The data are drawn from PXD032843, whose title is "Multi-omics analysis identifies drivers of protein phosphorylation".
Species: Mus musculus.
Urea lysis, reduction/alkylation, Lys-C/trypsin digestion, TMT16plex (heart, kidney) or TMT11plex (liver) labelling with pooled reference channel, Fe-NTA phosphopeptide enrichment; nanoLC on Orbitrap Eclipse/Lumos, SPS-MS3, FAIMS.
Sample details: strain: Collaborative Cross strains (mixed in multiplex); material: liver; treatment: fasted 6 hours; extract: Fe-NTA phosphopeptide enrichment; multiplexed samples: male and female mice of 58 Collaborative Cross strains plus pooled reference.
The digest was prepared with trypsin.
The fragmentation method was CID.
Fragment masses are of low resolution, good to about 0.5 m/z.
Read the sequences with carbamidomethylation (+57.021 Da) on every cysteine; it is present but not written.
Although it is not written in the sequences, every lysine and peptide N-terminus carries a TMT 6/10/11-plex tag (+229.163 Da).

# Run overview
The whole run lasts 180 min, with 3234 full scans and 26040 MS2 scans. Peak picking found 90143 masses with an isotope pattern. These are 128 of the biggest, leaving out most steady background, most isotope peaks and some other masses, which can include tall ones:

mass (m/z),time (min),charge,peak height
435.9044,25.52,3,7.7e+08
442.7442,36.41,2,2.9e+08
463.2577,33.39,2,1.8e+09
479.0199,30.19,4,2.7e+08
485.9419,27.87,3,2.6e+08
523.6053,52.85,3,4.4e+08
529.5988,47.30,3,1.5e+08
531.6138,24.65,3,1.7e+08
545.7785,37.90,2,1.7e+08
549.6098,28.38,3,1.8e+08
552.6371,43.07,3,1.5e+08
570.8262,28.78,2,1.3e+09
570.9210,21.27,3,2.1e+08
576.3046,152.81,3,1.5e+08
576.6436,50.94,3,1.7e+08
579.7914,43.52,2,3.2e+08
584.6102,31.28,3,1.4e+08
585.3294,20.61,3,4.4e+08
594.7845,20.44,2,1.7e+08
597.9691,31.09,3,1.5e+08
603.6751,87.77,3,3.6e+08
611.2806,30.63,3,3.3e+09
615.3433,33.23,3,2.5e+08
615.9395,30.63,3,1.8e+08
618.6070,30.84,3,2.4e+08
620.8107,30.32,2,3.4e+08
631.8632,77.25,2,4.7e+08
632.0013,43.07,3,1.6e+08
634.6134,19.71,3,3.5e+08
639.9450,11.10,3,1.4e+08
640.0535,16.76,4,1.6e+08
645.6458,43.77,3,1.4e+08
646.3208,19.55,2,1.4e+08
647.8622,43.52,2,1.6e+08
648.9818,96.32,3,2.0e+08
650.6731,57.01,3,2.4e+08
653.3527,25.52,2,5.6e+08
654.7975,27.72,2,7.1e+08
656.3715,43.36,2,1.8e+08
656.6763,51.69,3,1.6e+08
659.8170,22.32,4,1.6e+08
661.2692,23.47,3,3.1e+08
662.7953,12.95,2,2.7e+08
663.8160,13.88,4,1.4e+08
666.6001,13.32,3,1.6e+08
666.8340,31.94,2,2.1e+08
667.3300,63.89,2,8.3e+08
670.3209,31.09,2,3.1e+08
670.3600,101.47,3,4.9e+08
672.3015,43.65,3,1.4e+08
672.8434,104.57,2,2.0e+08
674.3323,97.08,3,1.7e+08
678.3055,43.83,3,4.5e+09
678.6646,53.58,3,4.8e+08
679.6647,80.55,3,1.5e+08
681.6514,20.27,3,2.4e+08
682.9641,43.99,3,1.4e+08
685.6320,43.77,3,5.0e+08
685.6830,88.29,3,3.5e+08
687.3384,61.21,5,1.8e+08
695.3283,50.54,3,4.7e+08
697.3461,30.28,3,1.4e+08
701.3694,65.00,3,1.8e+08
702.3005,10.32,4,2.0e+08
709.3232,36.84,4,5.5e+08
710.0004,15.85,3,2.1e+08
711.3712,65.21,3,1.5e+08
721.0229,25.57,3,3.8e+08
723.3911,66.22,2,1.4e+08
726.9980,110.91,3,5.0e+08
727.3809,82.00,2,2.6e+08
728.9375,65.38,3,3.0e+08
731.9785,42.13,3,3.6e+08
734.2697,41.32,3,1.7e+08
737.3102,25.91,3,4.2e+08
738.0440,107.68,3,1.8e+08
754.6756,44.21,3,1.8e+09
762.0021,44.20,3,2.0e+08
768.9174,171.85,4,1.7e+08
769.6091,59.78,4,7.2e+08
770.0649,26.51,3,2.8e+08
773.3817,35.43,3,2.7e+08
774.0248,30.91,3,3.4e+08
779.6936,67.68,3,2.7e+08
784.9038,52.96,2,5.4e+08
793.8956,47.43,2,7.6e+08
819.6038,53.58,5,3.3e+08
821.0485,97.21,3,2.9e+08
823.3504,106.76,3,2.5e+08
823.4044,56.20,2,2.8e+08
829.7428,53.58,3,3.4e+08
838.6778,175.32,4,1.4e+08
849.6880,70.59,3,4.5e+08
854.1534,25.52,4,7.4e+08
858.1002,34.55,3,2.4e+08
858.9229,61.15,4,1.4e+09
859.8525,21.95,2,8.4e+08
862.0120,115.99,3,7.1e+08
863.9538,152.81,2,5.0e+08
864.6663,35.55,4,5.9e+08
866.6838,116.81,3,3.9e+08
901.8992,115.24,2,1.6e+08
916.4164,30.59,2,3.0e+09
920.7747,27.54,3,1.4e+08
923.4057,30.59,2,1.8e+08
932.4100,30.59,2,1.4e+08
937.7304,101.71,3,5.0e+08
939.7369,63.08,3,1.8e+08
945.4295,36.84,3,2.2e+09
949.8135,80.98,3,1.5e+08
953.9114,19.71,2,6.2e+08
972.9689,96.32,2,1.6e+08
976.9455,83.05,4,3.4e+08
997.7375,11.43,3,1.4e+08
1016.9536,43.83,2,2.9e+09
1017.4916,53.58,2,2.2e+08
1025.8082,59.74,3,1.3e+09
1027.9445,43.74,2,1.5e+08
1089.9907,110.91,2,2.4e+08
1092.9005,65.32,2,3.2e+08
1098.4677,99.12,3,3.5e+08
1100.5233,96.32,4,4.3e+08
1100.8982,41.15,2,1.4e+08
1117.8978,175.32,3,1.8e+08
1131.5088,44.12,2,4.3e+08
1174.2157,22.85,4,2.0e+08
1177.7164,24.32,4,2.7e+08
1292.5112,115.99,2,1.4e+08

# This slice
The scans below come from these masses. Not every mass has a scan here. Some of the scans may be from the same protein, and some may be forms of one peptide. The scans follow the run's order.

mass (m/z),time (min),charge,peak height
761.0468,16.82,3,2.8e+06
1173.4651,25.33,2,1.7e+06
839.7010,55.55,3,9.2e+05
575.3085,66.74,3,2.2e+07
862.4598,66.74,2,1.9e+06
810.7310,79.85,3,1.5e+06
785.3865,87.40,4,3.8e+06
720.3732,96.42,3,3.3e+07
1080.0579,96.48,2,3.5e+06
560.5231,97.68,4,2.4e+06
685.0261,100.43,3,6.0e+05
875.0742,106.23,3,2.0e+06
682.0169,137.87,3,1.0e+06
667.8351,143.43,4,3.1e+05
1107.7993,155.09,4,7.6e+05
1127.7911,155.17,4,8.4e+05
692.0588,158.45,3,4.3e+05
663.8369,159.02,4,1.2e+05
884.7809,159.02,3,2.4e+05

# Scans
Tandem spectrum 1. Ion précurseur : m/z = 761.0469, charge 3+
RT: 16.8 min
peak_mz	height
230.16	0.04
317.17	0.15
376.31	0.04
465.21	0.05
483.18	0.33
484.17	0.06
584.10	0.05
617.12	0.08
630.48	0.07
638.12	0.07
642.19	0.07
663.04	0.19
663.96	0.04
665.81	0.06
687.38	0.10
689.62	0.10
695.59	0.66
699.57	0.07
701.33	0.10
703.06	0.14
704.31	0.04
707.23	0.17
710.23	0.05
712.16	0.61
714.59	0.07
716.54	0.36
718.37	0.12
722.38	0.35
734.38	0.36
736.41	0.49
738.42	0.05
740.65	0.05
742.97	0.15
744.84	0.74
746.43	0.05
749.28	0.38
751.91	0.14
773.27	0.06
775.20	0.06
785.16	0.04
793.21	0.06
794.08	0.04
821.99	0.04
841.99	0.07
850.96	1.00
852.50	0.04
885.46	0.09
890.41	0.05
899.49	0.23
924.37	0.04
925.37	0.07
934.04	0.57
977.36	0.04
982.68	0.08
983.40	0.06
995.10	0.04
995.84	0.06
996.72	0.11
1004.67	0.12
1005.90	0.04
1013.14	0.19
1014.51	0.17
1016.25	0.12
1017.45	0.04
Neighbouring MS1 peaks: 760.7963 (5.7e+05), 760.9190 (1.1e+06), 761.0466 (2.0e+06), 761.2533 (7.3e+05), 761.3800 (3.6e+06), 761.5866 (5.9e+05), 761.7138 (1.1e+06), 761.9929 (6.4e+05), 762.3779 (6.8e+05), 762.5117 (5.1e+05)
Call: SPS(ph)PDSAASRPQSSPGSK
Conf.: 0.95
Source protein: a variant or close relative of Apoptotic chromatin condensation inducer in the nucleus (Acin1, Q9JIX8)
Assignments: 376.31 [y(1)] | 704.31 [y(5)] | 630.48 [y(10)^2] | 665.81 [y(11)^2] | 701.33 [y(12)^2] | 744.84 [y(13)^2] | 850.96 [y(15)^2] | 317.17 [b(1)] | 793.21 [b(5)] | 687.38 [y(5)-NH3] | 885.46 [y(16)-H3PO4^2] | 483.18 [b(3)-H3PO4] | 924.37 [b(8)-H3PO4] | 740.65 [b(13)-H3PO4^2] | 934.04 [y(17)-H3PO4^2 or y(16)^2] | 484.17 [b(3)-H3PO4 isotope]

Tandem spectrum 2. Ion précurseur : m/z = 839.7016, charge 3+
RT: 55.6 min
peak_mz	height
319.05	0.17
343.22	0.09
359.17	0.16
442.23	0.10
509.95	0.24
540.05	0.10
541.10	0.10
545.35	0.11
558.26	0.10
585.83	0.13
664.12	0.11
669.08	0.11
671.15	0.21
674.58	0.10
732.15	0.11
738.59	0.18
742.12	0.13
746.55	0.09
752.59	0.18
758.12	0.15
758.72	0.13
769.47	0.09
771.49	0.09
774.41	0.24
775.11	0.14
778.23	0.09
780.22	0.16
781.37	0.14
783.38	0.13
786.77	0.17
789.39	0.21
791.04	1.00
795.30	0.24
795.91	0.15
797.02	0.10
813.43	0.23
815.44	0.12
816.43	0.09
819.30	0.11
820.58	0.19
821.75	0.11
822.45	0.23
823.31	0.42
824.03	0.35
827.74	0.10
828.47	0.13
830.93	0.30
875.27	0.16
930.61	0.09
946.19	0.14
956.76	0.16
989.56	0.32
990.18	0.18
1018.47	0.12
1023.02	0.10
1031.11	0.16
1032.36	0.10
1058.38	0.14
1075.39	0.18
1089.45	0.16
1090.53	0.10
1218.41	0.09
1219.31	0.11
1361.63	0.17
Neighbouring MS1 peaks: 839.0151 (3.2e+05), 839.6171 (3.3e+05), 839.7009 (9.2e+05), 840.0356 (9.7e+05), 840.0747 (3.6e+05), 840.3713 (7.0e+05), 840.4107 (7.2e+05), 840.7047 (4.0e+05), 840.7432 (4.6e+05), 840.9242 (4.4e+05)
Call: LPEYSQAAEEEEDQET(ph)PSR
Conf.: 0.90
Other possibilities: LPEYSQAAEEEEDQETPS(ph)R 0.05
Source protein: a variant or close relative of Apoptotic chromatin condensation inducer in the nucleus (Acin1, Q9JIX8)
Assignments, assuming the first: 359.17 [y(3)] | 540.05 [y(4)] | 669.08 [y(5)] | 585.83 [y(9)^2] | 343.22 [b(1)] | 819.30 [b(5)] | 1018.47 [b(7)] | 1089.45 [b(8)] | 674.58 [b(10)^2] | 989.56 [b(15)^2] | 442.23 [y(4)-H3PO4] | 1090.53 [b(8) isotope]

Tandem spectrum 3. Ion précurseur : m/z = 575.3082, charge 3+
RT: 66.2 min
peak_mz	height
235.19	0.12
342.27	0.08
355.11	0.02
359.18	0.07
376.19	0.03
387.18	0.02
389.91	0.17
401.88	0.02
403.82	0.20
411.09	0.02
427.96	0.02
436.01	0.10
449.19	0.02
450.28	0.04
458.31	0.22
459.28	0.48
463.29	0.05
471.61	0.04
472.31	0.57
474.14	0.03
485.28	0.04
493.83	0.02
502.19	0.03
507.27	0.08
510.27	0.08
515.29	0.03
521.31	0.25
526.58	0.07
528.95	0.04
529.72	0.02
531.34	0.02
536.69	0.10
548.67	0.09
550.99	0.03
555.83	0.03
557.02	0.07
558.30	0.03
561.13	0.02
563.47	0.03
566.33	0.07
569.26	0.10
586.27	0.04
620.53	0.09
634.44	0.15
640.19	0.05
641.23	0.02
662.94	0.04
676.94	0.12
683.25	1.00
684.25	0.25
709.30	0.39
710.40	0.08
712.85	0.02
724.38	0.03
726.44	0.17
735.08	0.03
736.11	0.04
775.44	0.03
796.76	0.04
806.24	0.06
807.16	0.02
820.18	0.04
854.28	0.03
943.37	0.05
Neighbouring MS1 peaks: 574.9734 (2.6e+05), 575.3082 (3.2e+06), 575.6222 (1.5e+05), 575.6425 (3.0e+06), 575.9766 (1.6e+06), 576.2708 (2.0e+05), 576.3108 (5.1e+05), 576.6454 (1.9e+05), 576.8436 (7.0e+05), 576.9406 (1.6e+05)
Call: EPLAS(ph)PHPAQLVR
Conf.: 0.99
Source protein: a variant or close relative of Apoptotic chromatin condensation inducer in the nucleus (Acin1, Q9JIX8)
Assignments: 387.18 [y(3)] | 515.29 [y(4)] | 586.27 [y(5)] | 342.27 [y(6)^2] | 459.28 [y(8)^2] | 359.18 [b(1)] | 640.19 [b(4)] | 521.31 [b(7)^2] | 775.44 [b(12)^2] | 493.83 [y(9)-H3PO4^2] | 634.44 [y(12)-H3PO4^2] | 709.30 [b(5)-H3PO4] | 403.82 [b(6)-H3PO4^2] | 943.37 [b(7)-H3PO4] | 472.31 [b(7)-H3PO4^2] | 620.53 [b(10)-H3PO4^2] | 676.94 [b(11)-H3PO4^2] | 683.25 [y(12)^2 or y(6)] | 641.23 [b(4) isotope] | 710.40 [b(5)-H3PO4 isotope]

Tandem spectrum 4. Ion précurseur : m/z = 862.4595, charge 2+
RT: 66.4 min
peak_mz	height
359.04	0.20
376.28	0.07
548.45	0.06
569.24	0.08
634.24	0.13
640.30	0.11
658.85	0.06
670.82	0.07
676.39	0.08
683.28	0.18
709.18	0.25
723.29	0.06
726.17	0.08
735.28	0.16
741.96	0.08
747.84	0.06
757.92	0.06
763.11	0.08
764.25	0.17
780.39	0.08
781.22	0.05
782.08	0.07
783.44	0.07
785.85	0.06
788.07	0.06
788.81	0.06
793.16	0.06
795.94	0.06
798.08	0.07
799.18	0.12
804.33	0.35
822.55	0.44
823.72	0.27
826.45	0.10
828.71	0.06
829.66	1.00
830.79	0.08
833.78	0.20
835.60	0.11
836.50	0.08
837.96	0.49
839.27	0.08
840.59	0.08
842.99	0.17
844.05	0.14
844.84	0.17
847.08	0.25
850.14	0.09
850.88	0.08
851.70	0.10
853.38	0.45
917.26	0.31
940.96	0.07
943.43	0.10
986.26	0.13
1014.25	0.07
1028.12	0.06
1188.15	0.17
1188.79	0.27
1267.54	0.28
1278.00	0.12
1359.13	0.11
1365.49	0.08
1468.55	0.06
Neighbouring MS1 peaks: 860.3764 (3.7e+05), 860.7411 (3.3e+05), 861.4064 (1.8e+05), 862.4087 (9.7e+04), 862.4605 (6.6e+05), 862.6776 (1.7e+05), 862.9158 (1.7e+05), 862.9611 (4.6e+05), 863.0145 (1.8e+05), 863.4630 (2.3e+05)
Call: EPLAS(ph)PHPAQLVR
Conf.: 0.99
Source protein: a variant or close relative of Apoptotic chromatin condensation inducer in the nucleus (Acin1, Q9JIX8)
Assignments: 683.28 [y(6)] | 917.26 [y(8)] | 1365.49 [y(12)] | 359.04 [b(1)] | 640.30 [b(4)] | 986.26 [y(9)-H3PO4] | 1267.54 [y(12)-H3PO4] | 634.24 [y(12)-H3PO4^2] | 709.18 [b(5)-H3PO4] | 943.43 [b(7)-H3PO4] | 853.38 [p-H2O^2]

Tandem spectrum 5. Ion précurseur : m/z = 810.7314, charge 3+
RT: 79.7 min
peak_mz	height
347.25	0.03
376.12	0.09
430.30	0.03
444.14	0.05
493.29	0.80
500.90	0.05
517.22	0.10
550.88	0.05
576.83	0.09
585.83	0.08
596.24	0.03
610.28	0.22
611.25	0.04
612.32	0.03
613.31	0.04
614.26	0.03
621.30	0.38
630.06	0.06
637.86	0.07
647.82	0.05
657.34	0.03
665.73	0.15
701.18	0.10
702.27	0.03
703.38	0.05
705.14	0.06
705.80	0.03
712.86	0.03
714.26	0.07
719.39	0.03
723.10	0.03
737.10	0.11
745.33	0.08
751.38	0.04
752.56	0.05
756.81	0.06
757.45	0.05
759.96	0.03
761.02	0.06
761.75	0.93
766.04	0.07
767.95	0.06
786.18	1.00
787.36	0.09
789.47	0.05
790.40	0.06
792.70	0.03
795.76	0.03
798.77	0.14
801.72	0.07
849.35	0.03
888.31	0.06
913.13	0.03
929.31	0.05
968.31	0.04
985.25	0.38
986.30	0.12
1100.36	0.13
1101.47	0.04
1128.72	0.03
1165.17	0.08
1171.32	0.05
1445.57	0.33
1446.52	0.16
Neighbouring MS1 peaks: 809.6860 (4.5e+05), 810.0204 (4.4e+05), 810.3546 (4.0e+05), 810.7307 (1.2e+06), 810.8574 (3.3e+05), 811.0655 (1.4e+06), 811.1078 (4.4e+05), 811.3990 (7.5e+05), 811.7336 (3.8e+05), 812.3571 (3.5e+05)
Call: SLSPSPDSSTAADPPT(ph)PPQLR
Conf.: 0.99
Source protein: Pleckstrin homology domain containing, family A member 5 (Plekha5, E9Q6H8)
Assignments: 610.28 [y(5)] | 888.31 [y(7)] | 985.25 [y(8)] | 493.29 [y(8)^2] | 1100.36 [y(9)] | 430.30 [b(2)] | 517.22 [b(3)] | 701.18 [b(5)] | 665.73 [b(12)^2] | 1445.57 [b(13)] | 347.25 [y(6)-H3PO4^2] | 790.40 [y(7)-H3PO4] | 968.31 [y(8)-NH3] | 444.14 [y(8)-H3PO4^2] | 767.95 [y(15)-H3PO4^2] | 596.24 [b(4)-H2O] | 621.30 [b(11)-H2O^2] | 714.26 [b(13)-H2O^2] | 611.25 [y(5) isotope] | 702.27 [b(5) isotope] | 986.30 [y(8) isotope] | 1101.47 [y(9) isotope] | 1446.52 [b(13) isotope]

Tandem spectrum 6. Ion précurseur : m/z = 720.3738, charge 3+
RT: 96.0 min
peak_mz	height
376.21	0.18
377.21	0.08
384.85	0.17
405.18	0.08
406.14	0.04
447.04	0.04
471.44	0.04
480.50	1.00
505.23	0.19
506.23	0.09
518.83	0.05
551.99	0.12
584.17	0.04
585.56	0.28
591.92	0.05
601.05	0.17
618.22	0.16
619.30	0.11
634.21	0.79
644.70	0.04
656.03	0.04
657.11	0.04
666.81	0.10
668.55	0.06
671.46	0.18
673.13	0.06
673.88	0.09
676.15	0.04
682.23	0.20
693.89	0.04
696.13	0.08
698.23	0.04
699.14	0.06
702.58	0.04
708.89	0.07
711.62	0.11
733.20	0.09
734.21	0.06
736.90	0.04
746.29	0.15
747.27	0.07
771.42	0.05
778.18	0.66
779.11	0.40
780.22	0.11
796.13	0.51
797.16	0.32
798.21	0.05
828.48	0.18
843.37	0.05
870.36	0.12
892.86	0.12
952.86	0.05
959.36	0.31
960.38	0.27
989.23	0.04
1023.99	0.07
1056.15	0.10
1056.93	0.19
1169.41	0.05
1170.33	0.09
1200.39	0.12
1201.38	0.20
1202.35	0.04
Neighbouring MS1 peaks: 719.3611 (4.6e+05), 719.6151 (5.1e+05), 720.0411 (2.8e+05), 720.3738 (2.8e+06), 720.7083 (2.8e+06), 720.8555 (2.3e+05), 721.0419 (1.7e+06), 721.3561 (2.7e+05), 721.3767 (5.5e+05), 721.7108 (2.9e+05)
Call: SQS(ph)PSPPPLPEDLEK
Conf.: 0.80
Other possibilities: SQSPS(ph)PPPLPEDLEK 0.10; S(ph)QSPSPPPLPEDLEK 0.05
Source protein: Apoptotic chromatin condensation inducer in the nucleus (Acin1, Q9JIX8)
Assignments, assuming the first: 376.21 [y(1)] | 505.23 [y(2)] | 618.22 [y(3)] | 733.20 [y(4)] | 959.36 [y(6)] | 480.50 [y(6)^2] | 1169.41 [y(8)] | 585.56 [y(8)^2] | 634.21 [y(9)^2] | 682.23 [y(10)^2] | 796.13 [b(5)] | 1200.39 [b(9)] | 771.42 [b(12)^2] | 698.23 [b(5)-H3PO4] | 778.18 [b(5)-H2O] | 989.23 [b(8)-H3PO4] | 551.99 [b(9)-H3PO4^2] | 843.37 [b(14)-H3PO4^2] | 584.17 [a(3)] | 601.05 [b(9)^2 or y(3)-NH3] | 779.11 [b(5)-H2O isotope] | 797.16 [b(5) isotope]

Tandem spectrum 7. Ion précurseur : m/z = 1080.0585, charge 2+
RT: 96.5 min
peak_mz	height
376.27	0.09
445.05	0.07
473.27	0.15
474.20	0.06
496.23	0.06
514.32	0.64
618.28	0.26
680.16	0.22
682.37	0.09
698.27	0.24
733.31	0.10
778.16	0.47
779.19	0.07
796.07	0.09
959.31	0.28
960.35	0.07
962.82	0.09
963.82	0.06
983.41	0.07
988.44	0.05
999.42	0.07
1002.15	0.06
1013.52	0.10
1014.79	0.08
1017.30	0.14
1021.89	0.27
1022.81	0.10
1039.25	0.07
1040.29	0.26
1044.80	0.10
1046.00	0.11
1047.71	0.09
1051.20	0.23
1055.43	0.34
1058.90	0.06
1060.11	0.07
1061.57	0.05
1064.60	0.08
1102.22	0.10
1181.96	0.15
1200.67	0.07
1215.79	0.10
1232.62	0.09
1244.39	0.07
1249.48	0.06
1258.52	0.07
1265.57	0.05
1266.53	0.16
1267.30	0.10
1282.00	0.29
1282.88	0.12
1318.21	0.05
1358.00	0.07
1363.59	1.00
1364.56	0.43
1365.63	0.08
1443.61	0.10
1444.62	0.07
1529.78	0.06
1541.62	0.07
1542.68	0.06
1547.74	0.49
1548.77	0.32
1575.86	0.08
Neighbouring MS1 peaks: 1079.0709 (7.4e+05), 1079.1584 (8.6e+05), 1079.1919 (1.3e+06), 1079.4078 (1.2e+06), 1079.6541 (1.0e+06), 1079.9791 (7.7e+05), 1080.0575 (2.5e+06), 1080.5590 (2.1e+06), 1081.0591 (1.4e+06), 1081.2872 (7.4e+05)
Call: SQS(ph)PSPPPLPEDLEK
Conf.: 0.85
Other possibilities: S(ph)QSPSPPPLPEDLEK 0.05; SQSPS(ph)PPPLPEDLEK 0.05
Source protein: Apoptotic chromatin condensation inducer in the nucleus (Acin1, Q9JIX8)
Assignments, assuming the first: 376.27 [y(1)] | 618.28 [y(3)] | 733.31 [y(4)] | 959.31 [y(6)] | 1266.53 [y(9)] | 1363.59 [y(10)] | 682.37 [y(10)^2] | 1547.74 [y(12)] | 445.05 [b(2)] | 796.07 [b(5)] | 1541.62 [b(12)] | 1055.43 [y(7)-NH3] | 1249.48 [y(9)-NH3] | 1529.78 [y(12)-H2O] | 514.32 [b(3)-H3PO4] | 698.27 [b(5)-H3PO4] | 778.16 [b(5)-H2O] | 1443.61 [b(12)-H3PO4] | 960.35 [y(6) isotope] | 1364.56 [y(10) isotope] | 1444.62 [b(12)-H3PO4 isotope] | 1542.68 [b(12) isotope] | 1548.77 [y(12) isotope]

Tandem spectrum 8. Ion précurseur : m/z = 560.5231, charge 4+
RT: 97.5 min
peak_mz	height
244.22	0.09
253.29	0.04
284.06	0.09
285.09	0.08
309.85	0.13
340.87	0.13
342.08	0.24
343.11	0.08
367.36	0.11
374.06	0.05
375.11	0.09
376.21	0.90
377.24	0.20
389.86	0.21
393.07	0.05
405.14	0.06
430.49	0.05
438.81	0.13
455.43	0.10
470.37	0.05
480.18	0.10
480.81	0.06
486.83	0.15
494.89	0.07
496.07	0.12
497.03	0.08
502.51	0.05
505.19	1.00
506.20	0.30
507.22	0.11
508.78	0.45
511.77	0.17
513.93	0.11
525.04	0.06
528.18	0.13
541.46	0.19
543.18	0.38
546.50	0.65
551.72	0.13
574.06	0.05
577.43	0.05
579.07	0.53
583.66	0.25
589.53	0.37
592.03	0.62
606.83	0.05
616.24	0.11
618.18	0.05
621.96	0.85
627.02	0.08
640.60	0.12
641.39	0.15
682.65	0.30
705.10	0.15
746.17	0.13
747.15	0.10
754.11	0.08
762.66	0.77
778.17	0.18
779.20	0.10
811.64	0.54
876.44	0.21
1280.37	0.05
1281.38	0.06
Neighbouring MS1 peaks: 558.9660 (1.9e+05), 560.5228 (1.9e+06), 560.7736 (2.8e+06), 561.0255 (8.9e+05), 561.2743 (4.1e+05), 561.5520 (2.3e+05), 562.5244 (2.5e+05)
Compared with scan 7, the neutral mass is about 79.96 Da heavier. Shared peaks include scan 7's y(1), y(3) and y(10)^2. Shifted by that mass: that scan's b(5) to 876.44.
Call: SQS(ph)PS(ph)PPPLPEDLEK
Conf.: 0.55
Other possibilities: S(ph)QS(ph)PSPPPLPEDLEK 0.30; S(ph)QSPS(ph)PPPLPEDLEK 0.15
Source protein: Apoptotic chromatin condensation inducer in the nucleus (Acin1, Q9JIX8)
Assignments, assuming the first: 376.21 [y(1)] | 505.19 [y(2)] | 253.29 [y(2)^2] | 618.18 [y(3)] | 309.85 [y(3)^2] | 367.36 [y(4)^2] | 480.18 [y(6)^2] | 682.65 [y(10)^2] | 876.44 [b(5)] | 1280.37 [b(9)] | 754.11 [b(11)^2] | 811.64 [b(12)^2] | 778.17 [b(5)-H3PO4] | 486.83 [b(7)-H3PO4^2] | 592.03 [b(9)-H3PO4^2] | 705.10 [b(11)-H3PO4^2] | 762.66 [b(12)-H3PO4^2] | 640.60 [b(10)-H3PO4^2 or b(9)^2] | 377.24 [y(1) isotope] | 506.20 [y(2) isotope] | 779.20 [b(5)-H3PO4 isotope]

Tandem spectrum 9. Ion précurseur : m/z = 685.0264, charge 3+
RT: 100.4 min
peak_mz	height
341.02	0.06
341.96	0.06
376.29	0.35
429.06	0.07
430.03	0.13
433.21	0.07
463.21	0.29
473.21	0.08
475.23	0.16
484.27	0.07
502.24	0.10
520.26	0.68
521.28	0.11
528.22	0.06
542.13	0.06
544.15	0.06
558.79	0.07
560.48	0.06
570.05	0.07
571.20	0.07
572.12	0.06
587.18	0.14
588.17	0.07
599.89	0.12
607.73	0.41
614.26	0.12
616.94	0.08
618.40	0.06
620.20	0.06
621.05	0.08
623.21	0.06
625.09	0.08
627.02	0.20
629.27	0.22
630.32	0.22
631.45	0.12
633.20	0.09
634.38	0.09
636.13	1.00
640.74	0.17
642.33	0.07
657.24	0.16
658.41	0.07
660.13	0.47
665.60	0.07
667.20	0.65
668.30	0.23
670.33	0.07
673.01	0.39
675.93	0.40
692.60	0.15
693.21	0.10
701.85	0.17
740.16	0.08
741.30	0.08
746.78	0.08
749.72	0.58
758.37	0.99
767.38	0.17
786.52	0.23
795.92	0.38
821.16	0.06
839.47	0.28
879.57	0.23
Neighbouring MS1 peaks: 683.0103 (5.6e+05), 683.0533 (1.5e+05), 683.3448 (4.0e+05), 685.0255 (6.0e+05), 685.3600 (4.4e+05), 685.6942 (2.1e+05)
Call: SYSGS(ph)IQSLTSIGSK
Conf.: 0.35
Other possibilities: SYS(ph)GSIQSLTSIGSK 0.25; SYSGSIQS(ph)LTSIGSK 0.10; S(ph)YSGSIQSLTSIGSK 0.10
Source protein: Rho GTPase-activating protein 42 (Arhgap42, B2RQE8), if the peptide is right
Assignments, assuming the first: 376.29 [y(1)] | 463.21 [y(2)] | 520.26 [y(3)] | 633.20 [y(4)] | 667.20 [b(10)^2] | 767.38 [b(12)^2] | 795.92 [b(13)^2] | 839.47 [b(14)^2] | 693.21 [b(5)-H3PO4] | 607.73 [b(9)-H2O^2] | 618.40 [b(10)-H3PO4^2] | 701.85 [b(11)-H2O^2] | 758.37 [b(12)-H2O^2] | 746.78 [b(13)-H3PO4^2] | 502.24 [y(3)-H2O or y(8)-H2O^2] | 521.28 [y(3) isotope]

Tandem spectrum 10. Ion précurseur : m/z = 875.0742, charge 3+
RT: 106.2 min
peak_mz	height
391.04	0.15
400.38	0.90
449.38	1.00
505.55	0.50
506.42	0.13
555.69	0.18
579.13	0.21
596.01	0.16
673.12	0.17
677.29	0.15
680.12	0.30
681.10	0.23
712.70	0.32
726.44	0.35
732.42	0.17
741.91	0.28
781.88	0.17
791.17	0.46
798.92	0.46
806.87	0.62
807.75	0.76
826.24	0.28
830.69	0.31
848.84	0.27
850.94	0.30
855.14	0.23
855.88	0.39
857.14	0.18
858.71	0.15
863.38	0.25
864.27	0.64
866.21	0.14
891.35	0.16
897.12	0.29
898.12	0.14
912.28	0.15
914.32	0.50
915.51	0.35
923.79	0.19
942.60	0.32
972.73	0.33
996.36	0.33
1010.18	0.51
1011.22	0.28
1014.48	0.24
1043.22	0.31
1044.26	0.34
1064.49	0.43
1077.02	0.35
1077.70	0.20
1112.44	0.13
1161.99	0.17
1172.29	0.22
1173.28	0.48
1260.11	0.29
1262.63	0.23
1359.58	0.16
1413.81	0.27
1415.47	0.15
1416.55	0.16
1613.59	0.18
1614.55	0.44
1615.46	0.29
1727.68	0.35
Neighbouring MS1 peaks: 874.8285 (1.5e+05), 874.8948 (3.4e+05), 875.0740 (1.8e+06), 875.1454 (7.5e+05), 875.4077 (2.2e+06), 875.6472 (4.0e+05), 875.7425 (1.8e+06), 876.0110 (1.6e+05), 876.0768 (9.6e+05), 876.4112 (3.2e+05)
Call: RQS(ph)TDLPTGWEEAYTFEGAR
Conf.: 0.70
Other possibilities: RQST(ph)DLPTGWEEAYTFEGAR 0.30
Source protein: Pleckstrin homology domain containing, family A member 5 (Plekha5, E9Q6H8)
Assignments, assuming the first: 579.13 [y(5)] | 680.12 [y(6)] | 914.32 [y(8)] | 1043.22 [y(9)] | 1172.29 [y(10)] | 1415.47 [y(12)] | 1613.59 [y(14)] | 807.75 [y(14)^2] | 864.27 [y(15)^2] | 897.12 [b(5)] | 449.38 [b(5)^2] | 1010.18 [b(6)] | 726.44 [b(10)^2] | 791.17 [b(11)^2] | 855.88 [b(12)^2] | 891.35 [b(13)^2] | 972.73 [b(14)^2] | 826.24 [y(7)-NH3] | 400.38 [b(5)-H3PO4^2] | 555.69 [b(8)-H3PO4^2] | 677.29 [b(10)-H3PO4^2] | 741.91 [b(11)-H3PO4^2] | 923.79 [b(14)-H3PO4^2] | 505.55 [b(6)^2 or b(7)-H3PO4^2] | 912.28 [b(6)-H3PO4 or y(16)-H2O^2] | 898.12 [b(5) isotope] | 915.51 [y(8) isotope] | 1011.22 [b(6) isotope]

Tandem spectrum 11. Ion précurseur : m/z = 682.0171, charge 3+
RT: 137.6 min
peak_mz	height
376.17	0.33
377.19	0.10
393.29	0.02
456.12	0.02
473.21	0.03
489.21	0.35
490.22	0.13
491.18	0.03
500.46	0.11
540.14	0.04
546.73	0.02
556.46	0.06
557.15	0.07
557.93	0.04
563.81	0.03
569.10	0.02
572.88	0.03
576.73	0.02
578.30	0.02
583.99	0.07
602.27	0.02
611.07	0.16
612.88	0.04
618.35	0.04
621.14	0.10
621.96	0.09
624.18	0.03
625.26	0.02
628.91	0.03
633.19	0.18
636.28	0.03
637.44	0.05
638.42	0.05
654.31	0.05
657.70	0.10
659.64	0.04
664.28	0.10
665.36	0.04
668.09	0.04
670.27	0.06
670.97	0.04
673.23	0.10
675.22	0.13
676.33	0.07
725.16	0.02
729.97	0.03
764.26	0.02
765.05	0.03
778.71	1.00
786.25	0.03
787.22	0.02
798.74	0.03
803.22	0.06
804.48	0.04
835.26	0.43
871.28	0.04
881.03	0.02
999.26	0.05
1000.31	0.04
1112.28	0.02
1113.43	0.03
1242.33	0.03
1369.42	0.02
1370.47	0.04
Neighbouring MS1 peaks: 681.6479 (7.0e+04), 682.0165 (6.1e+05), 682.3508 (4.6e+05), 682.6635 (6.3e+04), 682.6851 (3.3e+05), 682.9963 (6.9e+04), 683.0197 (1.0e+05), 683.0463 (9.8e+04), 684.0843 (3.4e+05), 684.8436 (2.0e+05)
Call: TNS(ph)MQQLEQWIK
Conf.: 0.70
Other possibilities: T(ph)NSMQQLEQWIK 0.25
Source protein: Pleckstrin homology domain containing, family A member 5 (Plekha5, E9Q6H8)
Assignments, assuming the first: 376.17 [y(1)] | 489.21 [y(2)] | 675.22 [y(3)] | 871.28 [b(5)] | 999.26 [b(6)] | 500.46 [b(6)^2] | 1112.28 [b(7)] | 621.14 [b(8)^2] | 1369.42 [b(9)] | 778.71 [b(10)^2] | 835.26 [b(11)^2] | 725.16 [b(4)-H2O] | 636.28 [b(9)-H3PO4^2] | 377.19 [y(1) isotope] | 490.22 [y(2) isotope] | 676.33 [y(3) isotope]

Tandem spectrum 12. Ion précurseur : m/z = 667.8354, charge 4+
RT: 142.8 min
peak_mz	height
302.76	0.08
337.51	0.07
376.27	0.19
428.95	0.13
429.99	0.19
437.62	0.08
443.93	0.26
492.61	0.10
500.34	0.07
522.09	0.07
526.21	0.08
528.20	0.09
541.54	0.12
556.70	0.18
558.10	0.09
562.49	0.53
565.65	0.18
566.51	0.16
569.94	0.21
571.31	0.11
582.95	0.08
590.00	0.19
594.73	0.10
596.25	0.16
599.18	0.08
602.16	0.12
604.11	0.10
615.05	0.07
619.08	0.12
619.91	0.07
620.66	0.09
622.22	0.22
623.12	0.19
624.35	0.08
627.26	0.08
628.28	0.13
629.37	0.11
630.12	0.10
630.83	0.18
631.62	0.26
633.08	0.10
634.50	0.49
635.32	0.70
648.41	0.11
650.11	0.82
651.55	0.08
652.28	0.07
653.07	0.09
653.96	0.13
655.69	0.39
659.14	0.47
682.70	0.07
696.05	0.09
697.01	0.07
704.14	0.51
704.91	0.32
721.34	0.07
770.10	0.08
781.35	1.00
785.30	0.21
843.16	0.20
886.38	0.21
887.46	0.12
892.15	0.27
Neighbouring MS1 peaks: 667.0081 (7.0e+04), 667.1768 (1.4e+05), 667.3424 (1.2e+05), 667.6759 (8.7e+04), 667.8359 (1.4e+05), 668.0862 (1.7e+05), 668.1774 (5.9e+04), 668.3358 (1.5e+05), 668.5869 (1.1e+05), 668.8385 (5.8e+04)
Call: AVASLNTPFM(ox)PPDPDVS(ph)PMK
Conf.: 0.55
Other possibilities: AVASLNTPFMPPDPDVS(ph)PM(ox)K 0.45
Source protein: Bifunctional epoxide hydrolase 2 (Ephx2, P34914)
Assignments, assuming the first: 376.27 [y(1)] | 604.11 [y(3)] | 302.76 [y(3)^2] | 892.15 [y(13)^2] | 558.10 [b(4)] | 785.30 [b(6)] | 886.38 [b(7)] | 843.16 [y(12)^2 or y(13)-H3PO4^2]

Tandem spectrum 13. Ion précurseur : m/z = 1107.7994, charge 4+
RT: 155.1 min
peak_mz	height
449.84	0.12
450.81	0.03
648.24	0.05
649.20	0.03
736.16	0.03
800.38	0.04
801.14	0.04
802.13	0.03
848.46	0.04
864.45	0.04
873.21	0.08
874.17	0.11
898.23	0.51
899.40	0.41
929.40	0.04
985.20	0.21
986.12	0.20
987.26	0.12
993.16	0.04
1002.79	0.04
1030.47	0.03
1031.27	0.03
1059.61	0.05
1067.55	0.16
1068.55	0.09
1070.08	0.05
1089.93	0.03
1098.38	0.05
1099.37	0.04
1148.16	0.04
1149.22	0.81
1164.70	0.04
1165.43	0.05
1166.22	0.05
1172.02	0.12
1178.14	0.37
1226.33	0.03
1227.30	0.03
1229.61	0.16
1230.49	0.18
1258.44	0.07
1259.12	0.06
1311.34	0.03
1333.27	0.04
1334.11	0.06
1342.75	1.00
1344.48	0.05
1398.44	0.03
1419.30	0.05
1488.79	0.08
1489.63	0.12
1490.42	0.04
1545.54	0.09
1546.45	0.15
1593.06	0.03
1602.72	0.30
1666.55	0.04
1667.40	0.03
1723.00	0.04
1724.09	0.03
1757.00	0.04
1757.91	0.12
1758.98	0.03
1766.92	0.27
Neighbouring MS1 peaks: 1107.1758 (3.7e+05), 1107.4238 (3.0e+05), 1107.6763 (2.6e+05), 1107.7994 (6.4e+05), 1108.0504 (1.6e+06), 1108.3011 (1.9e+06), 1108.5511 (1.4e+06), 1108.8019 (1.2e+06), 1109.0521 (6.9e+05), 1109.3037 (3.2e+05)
Call: EASS(ph)PPTHIQLQEEM(ox)EPVEGPAPPVLIQLSPPNTDAGAR
Conf.: 0.75
Other possibilities: EAS(ph)SPPTHIQLQEEM(ox)EPVEGPAPPVLIQLSPPNTDAGAR 0.15; EASSPPT(ph)HIQLQEEM(ox)EPVEGPAPPVLIQLSPPNTDAGAR 0.05
Source protein: Apoptotic chromatin condensation inducer in the nucleus (Acin1, Q9JIX8)
Assignments, assuming the first: 801.14 [y(8)] | 898.23 [y(9)] | 449.84 [y(9)^2] | 985.20 [y(10)] | 1226.33 [y(12)] | 1488.79 [b(25)^2] | 1545.54 [b(26)^2] | 1766.92 [y(33)-H2O^2] | 1229.61 [b(19)^2 or b(9)]

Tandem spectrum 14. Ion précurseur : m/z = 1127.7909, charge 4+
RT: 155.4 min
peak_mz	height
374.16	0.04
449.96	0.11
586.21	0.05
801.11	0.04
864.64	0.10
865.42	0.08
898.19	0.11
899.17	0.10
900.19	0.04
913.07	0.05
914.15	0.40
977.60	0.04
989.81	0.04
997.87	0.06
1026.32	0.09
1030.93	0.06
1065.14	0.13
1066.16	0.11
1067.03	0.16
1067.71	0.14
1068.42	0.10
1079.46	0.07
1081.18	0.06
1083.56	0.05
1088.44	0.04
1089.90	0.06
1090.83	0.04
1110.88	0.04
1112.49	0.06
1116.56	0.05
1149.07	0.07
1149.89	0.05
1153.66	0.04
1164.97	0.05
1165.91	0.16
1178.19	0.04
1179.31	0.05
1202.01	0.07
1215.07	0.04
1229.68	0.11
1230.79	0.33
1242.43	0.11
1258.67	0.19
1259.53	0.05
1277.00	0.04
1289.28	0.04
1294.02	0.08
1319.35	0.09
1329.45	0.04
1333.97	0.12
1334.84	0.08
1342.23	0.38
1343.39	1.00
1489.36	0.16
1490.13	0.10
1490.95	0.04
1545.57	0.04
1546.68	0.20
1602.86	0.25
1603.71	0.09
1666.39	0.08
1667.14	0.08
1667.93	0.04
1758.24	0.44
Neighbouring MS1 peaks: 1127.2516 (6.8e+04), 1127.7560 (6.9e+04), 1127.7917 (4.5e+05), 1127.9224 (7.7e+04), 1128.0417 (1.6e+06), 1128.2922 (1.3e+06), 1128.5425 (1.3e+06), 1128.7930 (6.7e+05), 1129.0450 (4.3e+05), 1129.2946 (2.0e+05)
Call: EASS(ph)PPTHIQLQEEM(ox)EPVEGPAPPVLIQLS(ph)PPNTDAGAR
Conf.: 0.65
Other possibilities: EAS(ph)SPPTHIQLQEEM(ox)EPVEGPAPPVLIQLS(ph)PPNTDAGAR 0.15
Source protein: Apoptotic chromatin condensation inducer in the nucleus (Acin1, Q9JIX8)
Assignments, assuming the first: 374.16 [y(4)] | 801.11 [y(8)] | 898.19 [y(9)] | 449.96 [y(9)^2] | 1065.14 [y(10)] | 1026.32 [y(20)^2] | 1067.03 [b(16)^2] | 1164.97 [b(18)^2] | 1229.68 [b(19)^2] | 1289.28 [y(12)-NH3] | 586.21 [b(4)-H3PO4] | 1329.45 [a(10)] | 1342.23 [b(22)^2 or y(26)-H3PO4^2] | 1066.16 [y(10) isotope]

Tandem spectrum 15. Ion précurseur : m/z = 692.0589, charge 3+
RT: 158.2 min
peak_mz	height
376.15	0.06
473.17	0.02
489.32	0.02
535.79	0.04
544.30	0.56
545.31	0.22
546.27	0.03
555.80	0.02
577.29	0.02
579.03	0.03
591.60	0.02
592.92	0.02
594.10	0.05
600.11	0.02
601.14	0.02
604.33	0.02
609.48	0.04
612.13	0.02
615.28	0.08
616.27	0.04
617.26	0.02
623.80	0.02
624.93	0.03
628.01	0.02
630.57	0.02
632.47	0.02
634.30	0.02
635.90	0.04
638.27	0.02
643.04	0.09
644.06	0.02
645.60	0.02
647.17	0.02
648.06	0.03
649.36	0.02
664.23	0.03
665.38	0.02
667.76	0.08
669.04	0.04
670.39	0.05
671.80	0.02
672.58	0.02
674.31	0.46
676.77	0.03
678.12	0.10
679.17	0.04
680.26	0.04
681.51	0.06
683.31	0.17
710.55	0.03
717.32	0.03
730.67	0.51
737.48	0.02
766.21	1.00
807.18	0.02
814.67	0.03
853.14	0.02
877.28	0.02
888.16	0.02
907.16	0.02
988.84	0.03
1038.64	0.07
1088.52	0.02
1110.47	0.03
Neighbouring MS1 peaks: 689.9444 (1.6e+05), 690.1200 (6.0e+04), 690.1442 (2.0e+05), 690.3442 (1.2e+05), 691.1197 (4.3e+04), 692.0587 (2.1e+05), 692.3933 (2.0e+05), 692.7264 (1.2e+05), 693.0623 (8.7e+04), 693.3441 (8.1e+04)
Call: S(ph)APLPLTVEELAPAK
Conf.: 0.50
Other possibilities: SAPLPLT(ph)VEELAPAK 0.40
Source protein: a variant or close relative of Apoptotic chromatin condensation inducer in the nucleus (Acin1, Q9JIX8)
Assignments, assuming the first: 376.15 [y(1)] | 544.30 [y(3)] | 615.28 [y(4)] | 678.12 [b(4)] | 1088.52 [b(8)] | 674.31 [b(10)^2] | 730.67 [b(11)^2] | 766.21 [b(12)^2] | 624.93 [b(10)-H3PO4^2] | 681.51 [b(11)-H3PO4^2] | 545.31 [y(3) isotope] | 616.27 [y(4) isotope] | 679.17 [b(4) isotope]

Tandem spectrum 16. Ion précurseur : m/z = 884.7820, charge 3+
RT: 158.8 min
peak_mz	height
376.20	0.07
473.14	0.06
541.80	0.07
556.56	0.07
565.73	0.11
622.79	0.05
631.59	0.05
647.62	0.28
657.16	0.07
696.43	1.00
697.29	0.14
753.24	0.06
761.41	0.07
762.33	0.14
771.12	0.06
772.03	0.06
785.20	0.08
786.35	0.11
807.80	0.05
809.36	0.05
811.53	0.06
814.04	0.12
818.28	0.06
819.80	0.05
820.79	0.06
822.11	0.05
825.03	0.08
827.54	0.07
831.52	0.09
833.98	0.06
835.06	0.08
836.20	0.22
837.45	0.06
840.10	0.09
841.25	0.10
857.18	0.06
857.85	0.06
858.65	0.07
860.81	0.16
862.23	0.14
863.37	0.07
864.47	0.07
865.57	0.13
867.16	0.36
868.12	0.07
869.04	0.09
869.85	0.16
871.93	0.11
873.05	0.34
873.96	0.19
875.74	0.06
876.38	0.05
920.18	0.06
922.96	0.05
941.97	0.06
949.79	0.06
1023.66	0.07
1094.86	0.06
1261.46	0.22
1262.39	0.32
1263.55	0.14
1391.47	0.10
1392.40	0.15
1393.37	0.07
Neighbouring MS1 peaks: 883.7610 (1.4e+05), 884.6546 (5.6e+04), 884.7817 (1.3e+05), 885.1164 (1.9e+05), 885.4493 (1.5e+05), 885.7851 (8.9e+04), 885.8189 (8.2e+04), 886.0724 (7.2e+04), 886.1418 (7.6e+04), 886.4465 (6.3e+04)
Call: AVASLNTPFMPPDPDVS(ph)PMK
Conf.: 0.99
Source protein: Bifunctional epoxide hydrolase 2 (Ephx2, P34914)
Assignments: 376.20 [y(1)] | 541.80 [y(7)^2] | 1391.47 [y(10)] | 696.43 [y(10)^2] | 762.33 [y(11)^2] | 1261.46 [b(10)] | 631.59 [b(10)^2] | 647.62 [y(10)-H3PO4^2 or y(9)^2] | 786.35 [y(12)-H3PO4^2 or b(13)^2]

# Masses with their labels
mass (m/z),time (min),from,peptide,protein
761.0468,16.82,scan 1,SPS(ph)PDSAASRPQSSPGSK,a variant or close relative of Acin1
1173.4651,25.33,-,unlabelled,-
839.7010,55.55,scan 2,LPEYSQAAEEEEDQET(ph)PSR (site uncertain),a variant or close relative of Acin1
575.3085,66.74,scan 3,EPLAS(ph)PHPAQLVR,a variant or close relative of Acin1
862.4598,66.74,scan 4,EPLAS(ph)PHPAQLVR,a variant or close relative of Acin1
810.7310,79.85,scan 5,SLSPSPDSSTAADPPT(ph)PPQLR,Plekha5
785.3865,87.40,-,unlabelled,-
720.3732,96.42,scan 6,SQS(ph)PSPPPLPEDLEK (site uncertain),Acin1
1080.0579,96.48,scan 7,SQS(ph)PSPPPLPEDLEK (site uncertain),Acin1
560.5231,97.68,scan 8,SQS(ph)PS(ph)PPPLPEDLEK (site uncertain),Acin1
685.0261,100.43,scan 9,SYSGS(ph)IQSLTSIGSK (only a guess),"Arhgap42, if the peptide is right"
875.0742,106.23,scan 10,RQS(ph)TDLPTGWEEAYTFEGAR (site uncertain),Plekha5
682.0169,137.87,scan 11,TNS(ph)MQQLEQWIK (site uncertain),Plekha5
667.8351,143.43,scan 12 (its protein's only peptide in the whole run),AVASLNTPFM(ox)PPDPDVS(ph)PMK (site uncertain),Ephx2 (rests on one peptide)
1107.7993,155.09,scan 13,EASS(ph)PPTHIQLQEEM(ox)EPVEGPAPPVLIQLSPPNTDAGAR (site uncertain),Acin1
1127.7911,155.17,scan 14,EASS(ph)PPTHIQLQEEM(ox)EPVEGPAPPVLIQLS(ph)PPNTDAGAR (site uncertain),Acin1
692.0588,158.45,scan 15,S(ph)APLPLTVEELAPAK (site uncertain),a variant or close relative of Acin1
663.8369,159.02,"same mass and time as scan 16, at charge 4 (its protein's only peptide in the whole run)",AVASLNTPFMPPDPDVS(ph)PMK,Ephx2 (rests on one peptide)
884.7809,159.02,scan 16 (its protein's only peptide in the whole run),AVASLNTPFMPPDPDVS(ph)PMK,Ephx2 (rests on one peptide)

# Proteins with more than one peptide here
- Scans 1, 2, 3, 4, 6, 7, 8, 13, 14 and 15: 6 peptides of Apoptotic chromatin condensation inducer in the nucleus (Acin1, Q9JIX8) or of its close relatives.
- Scans 5, 10 and 11: 3 peptides of Pleckstrin homology domain containing, family A member 5 (Plekha5, E9Q6H8). These scans cover residues 54-73, 415-426 and 1241-1261 of its 1269 residues.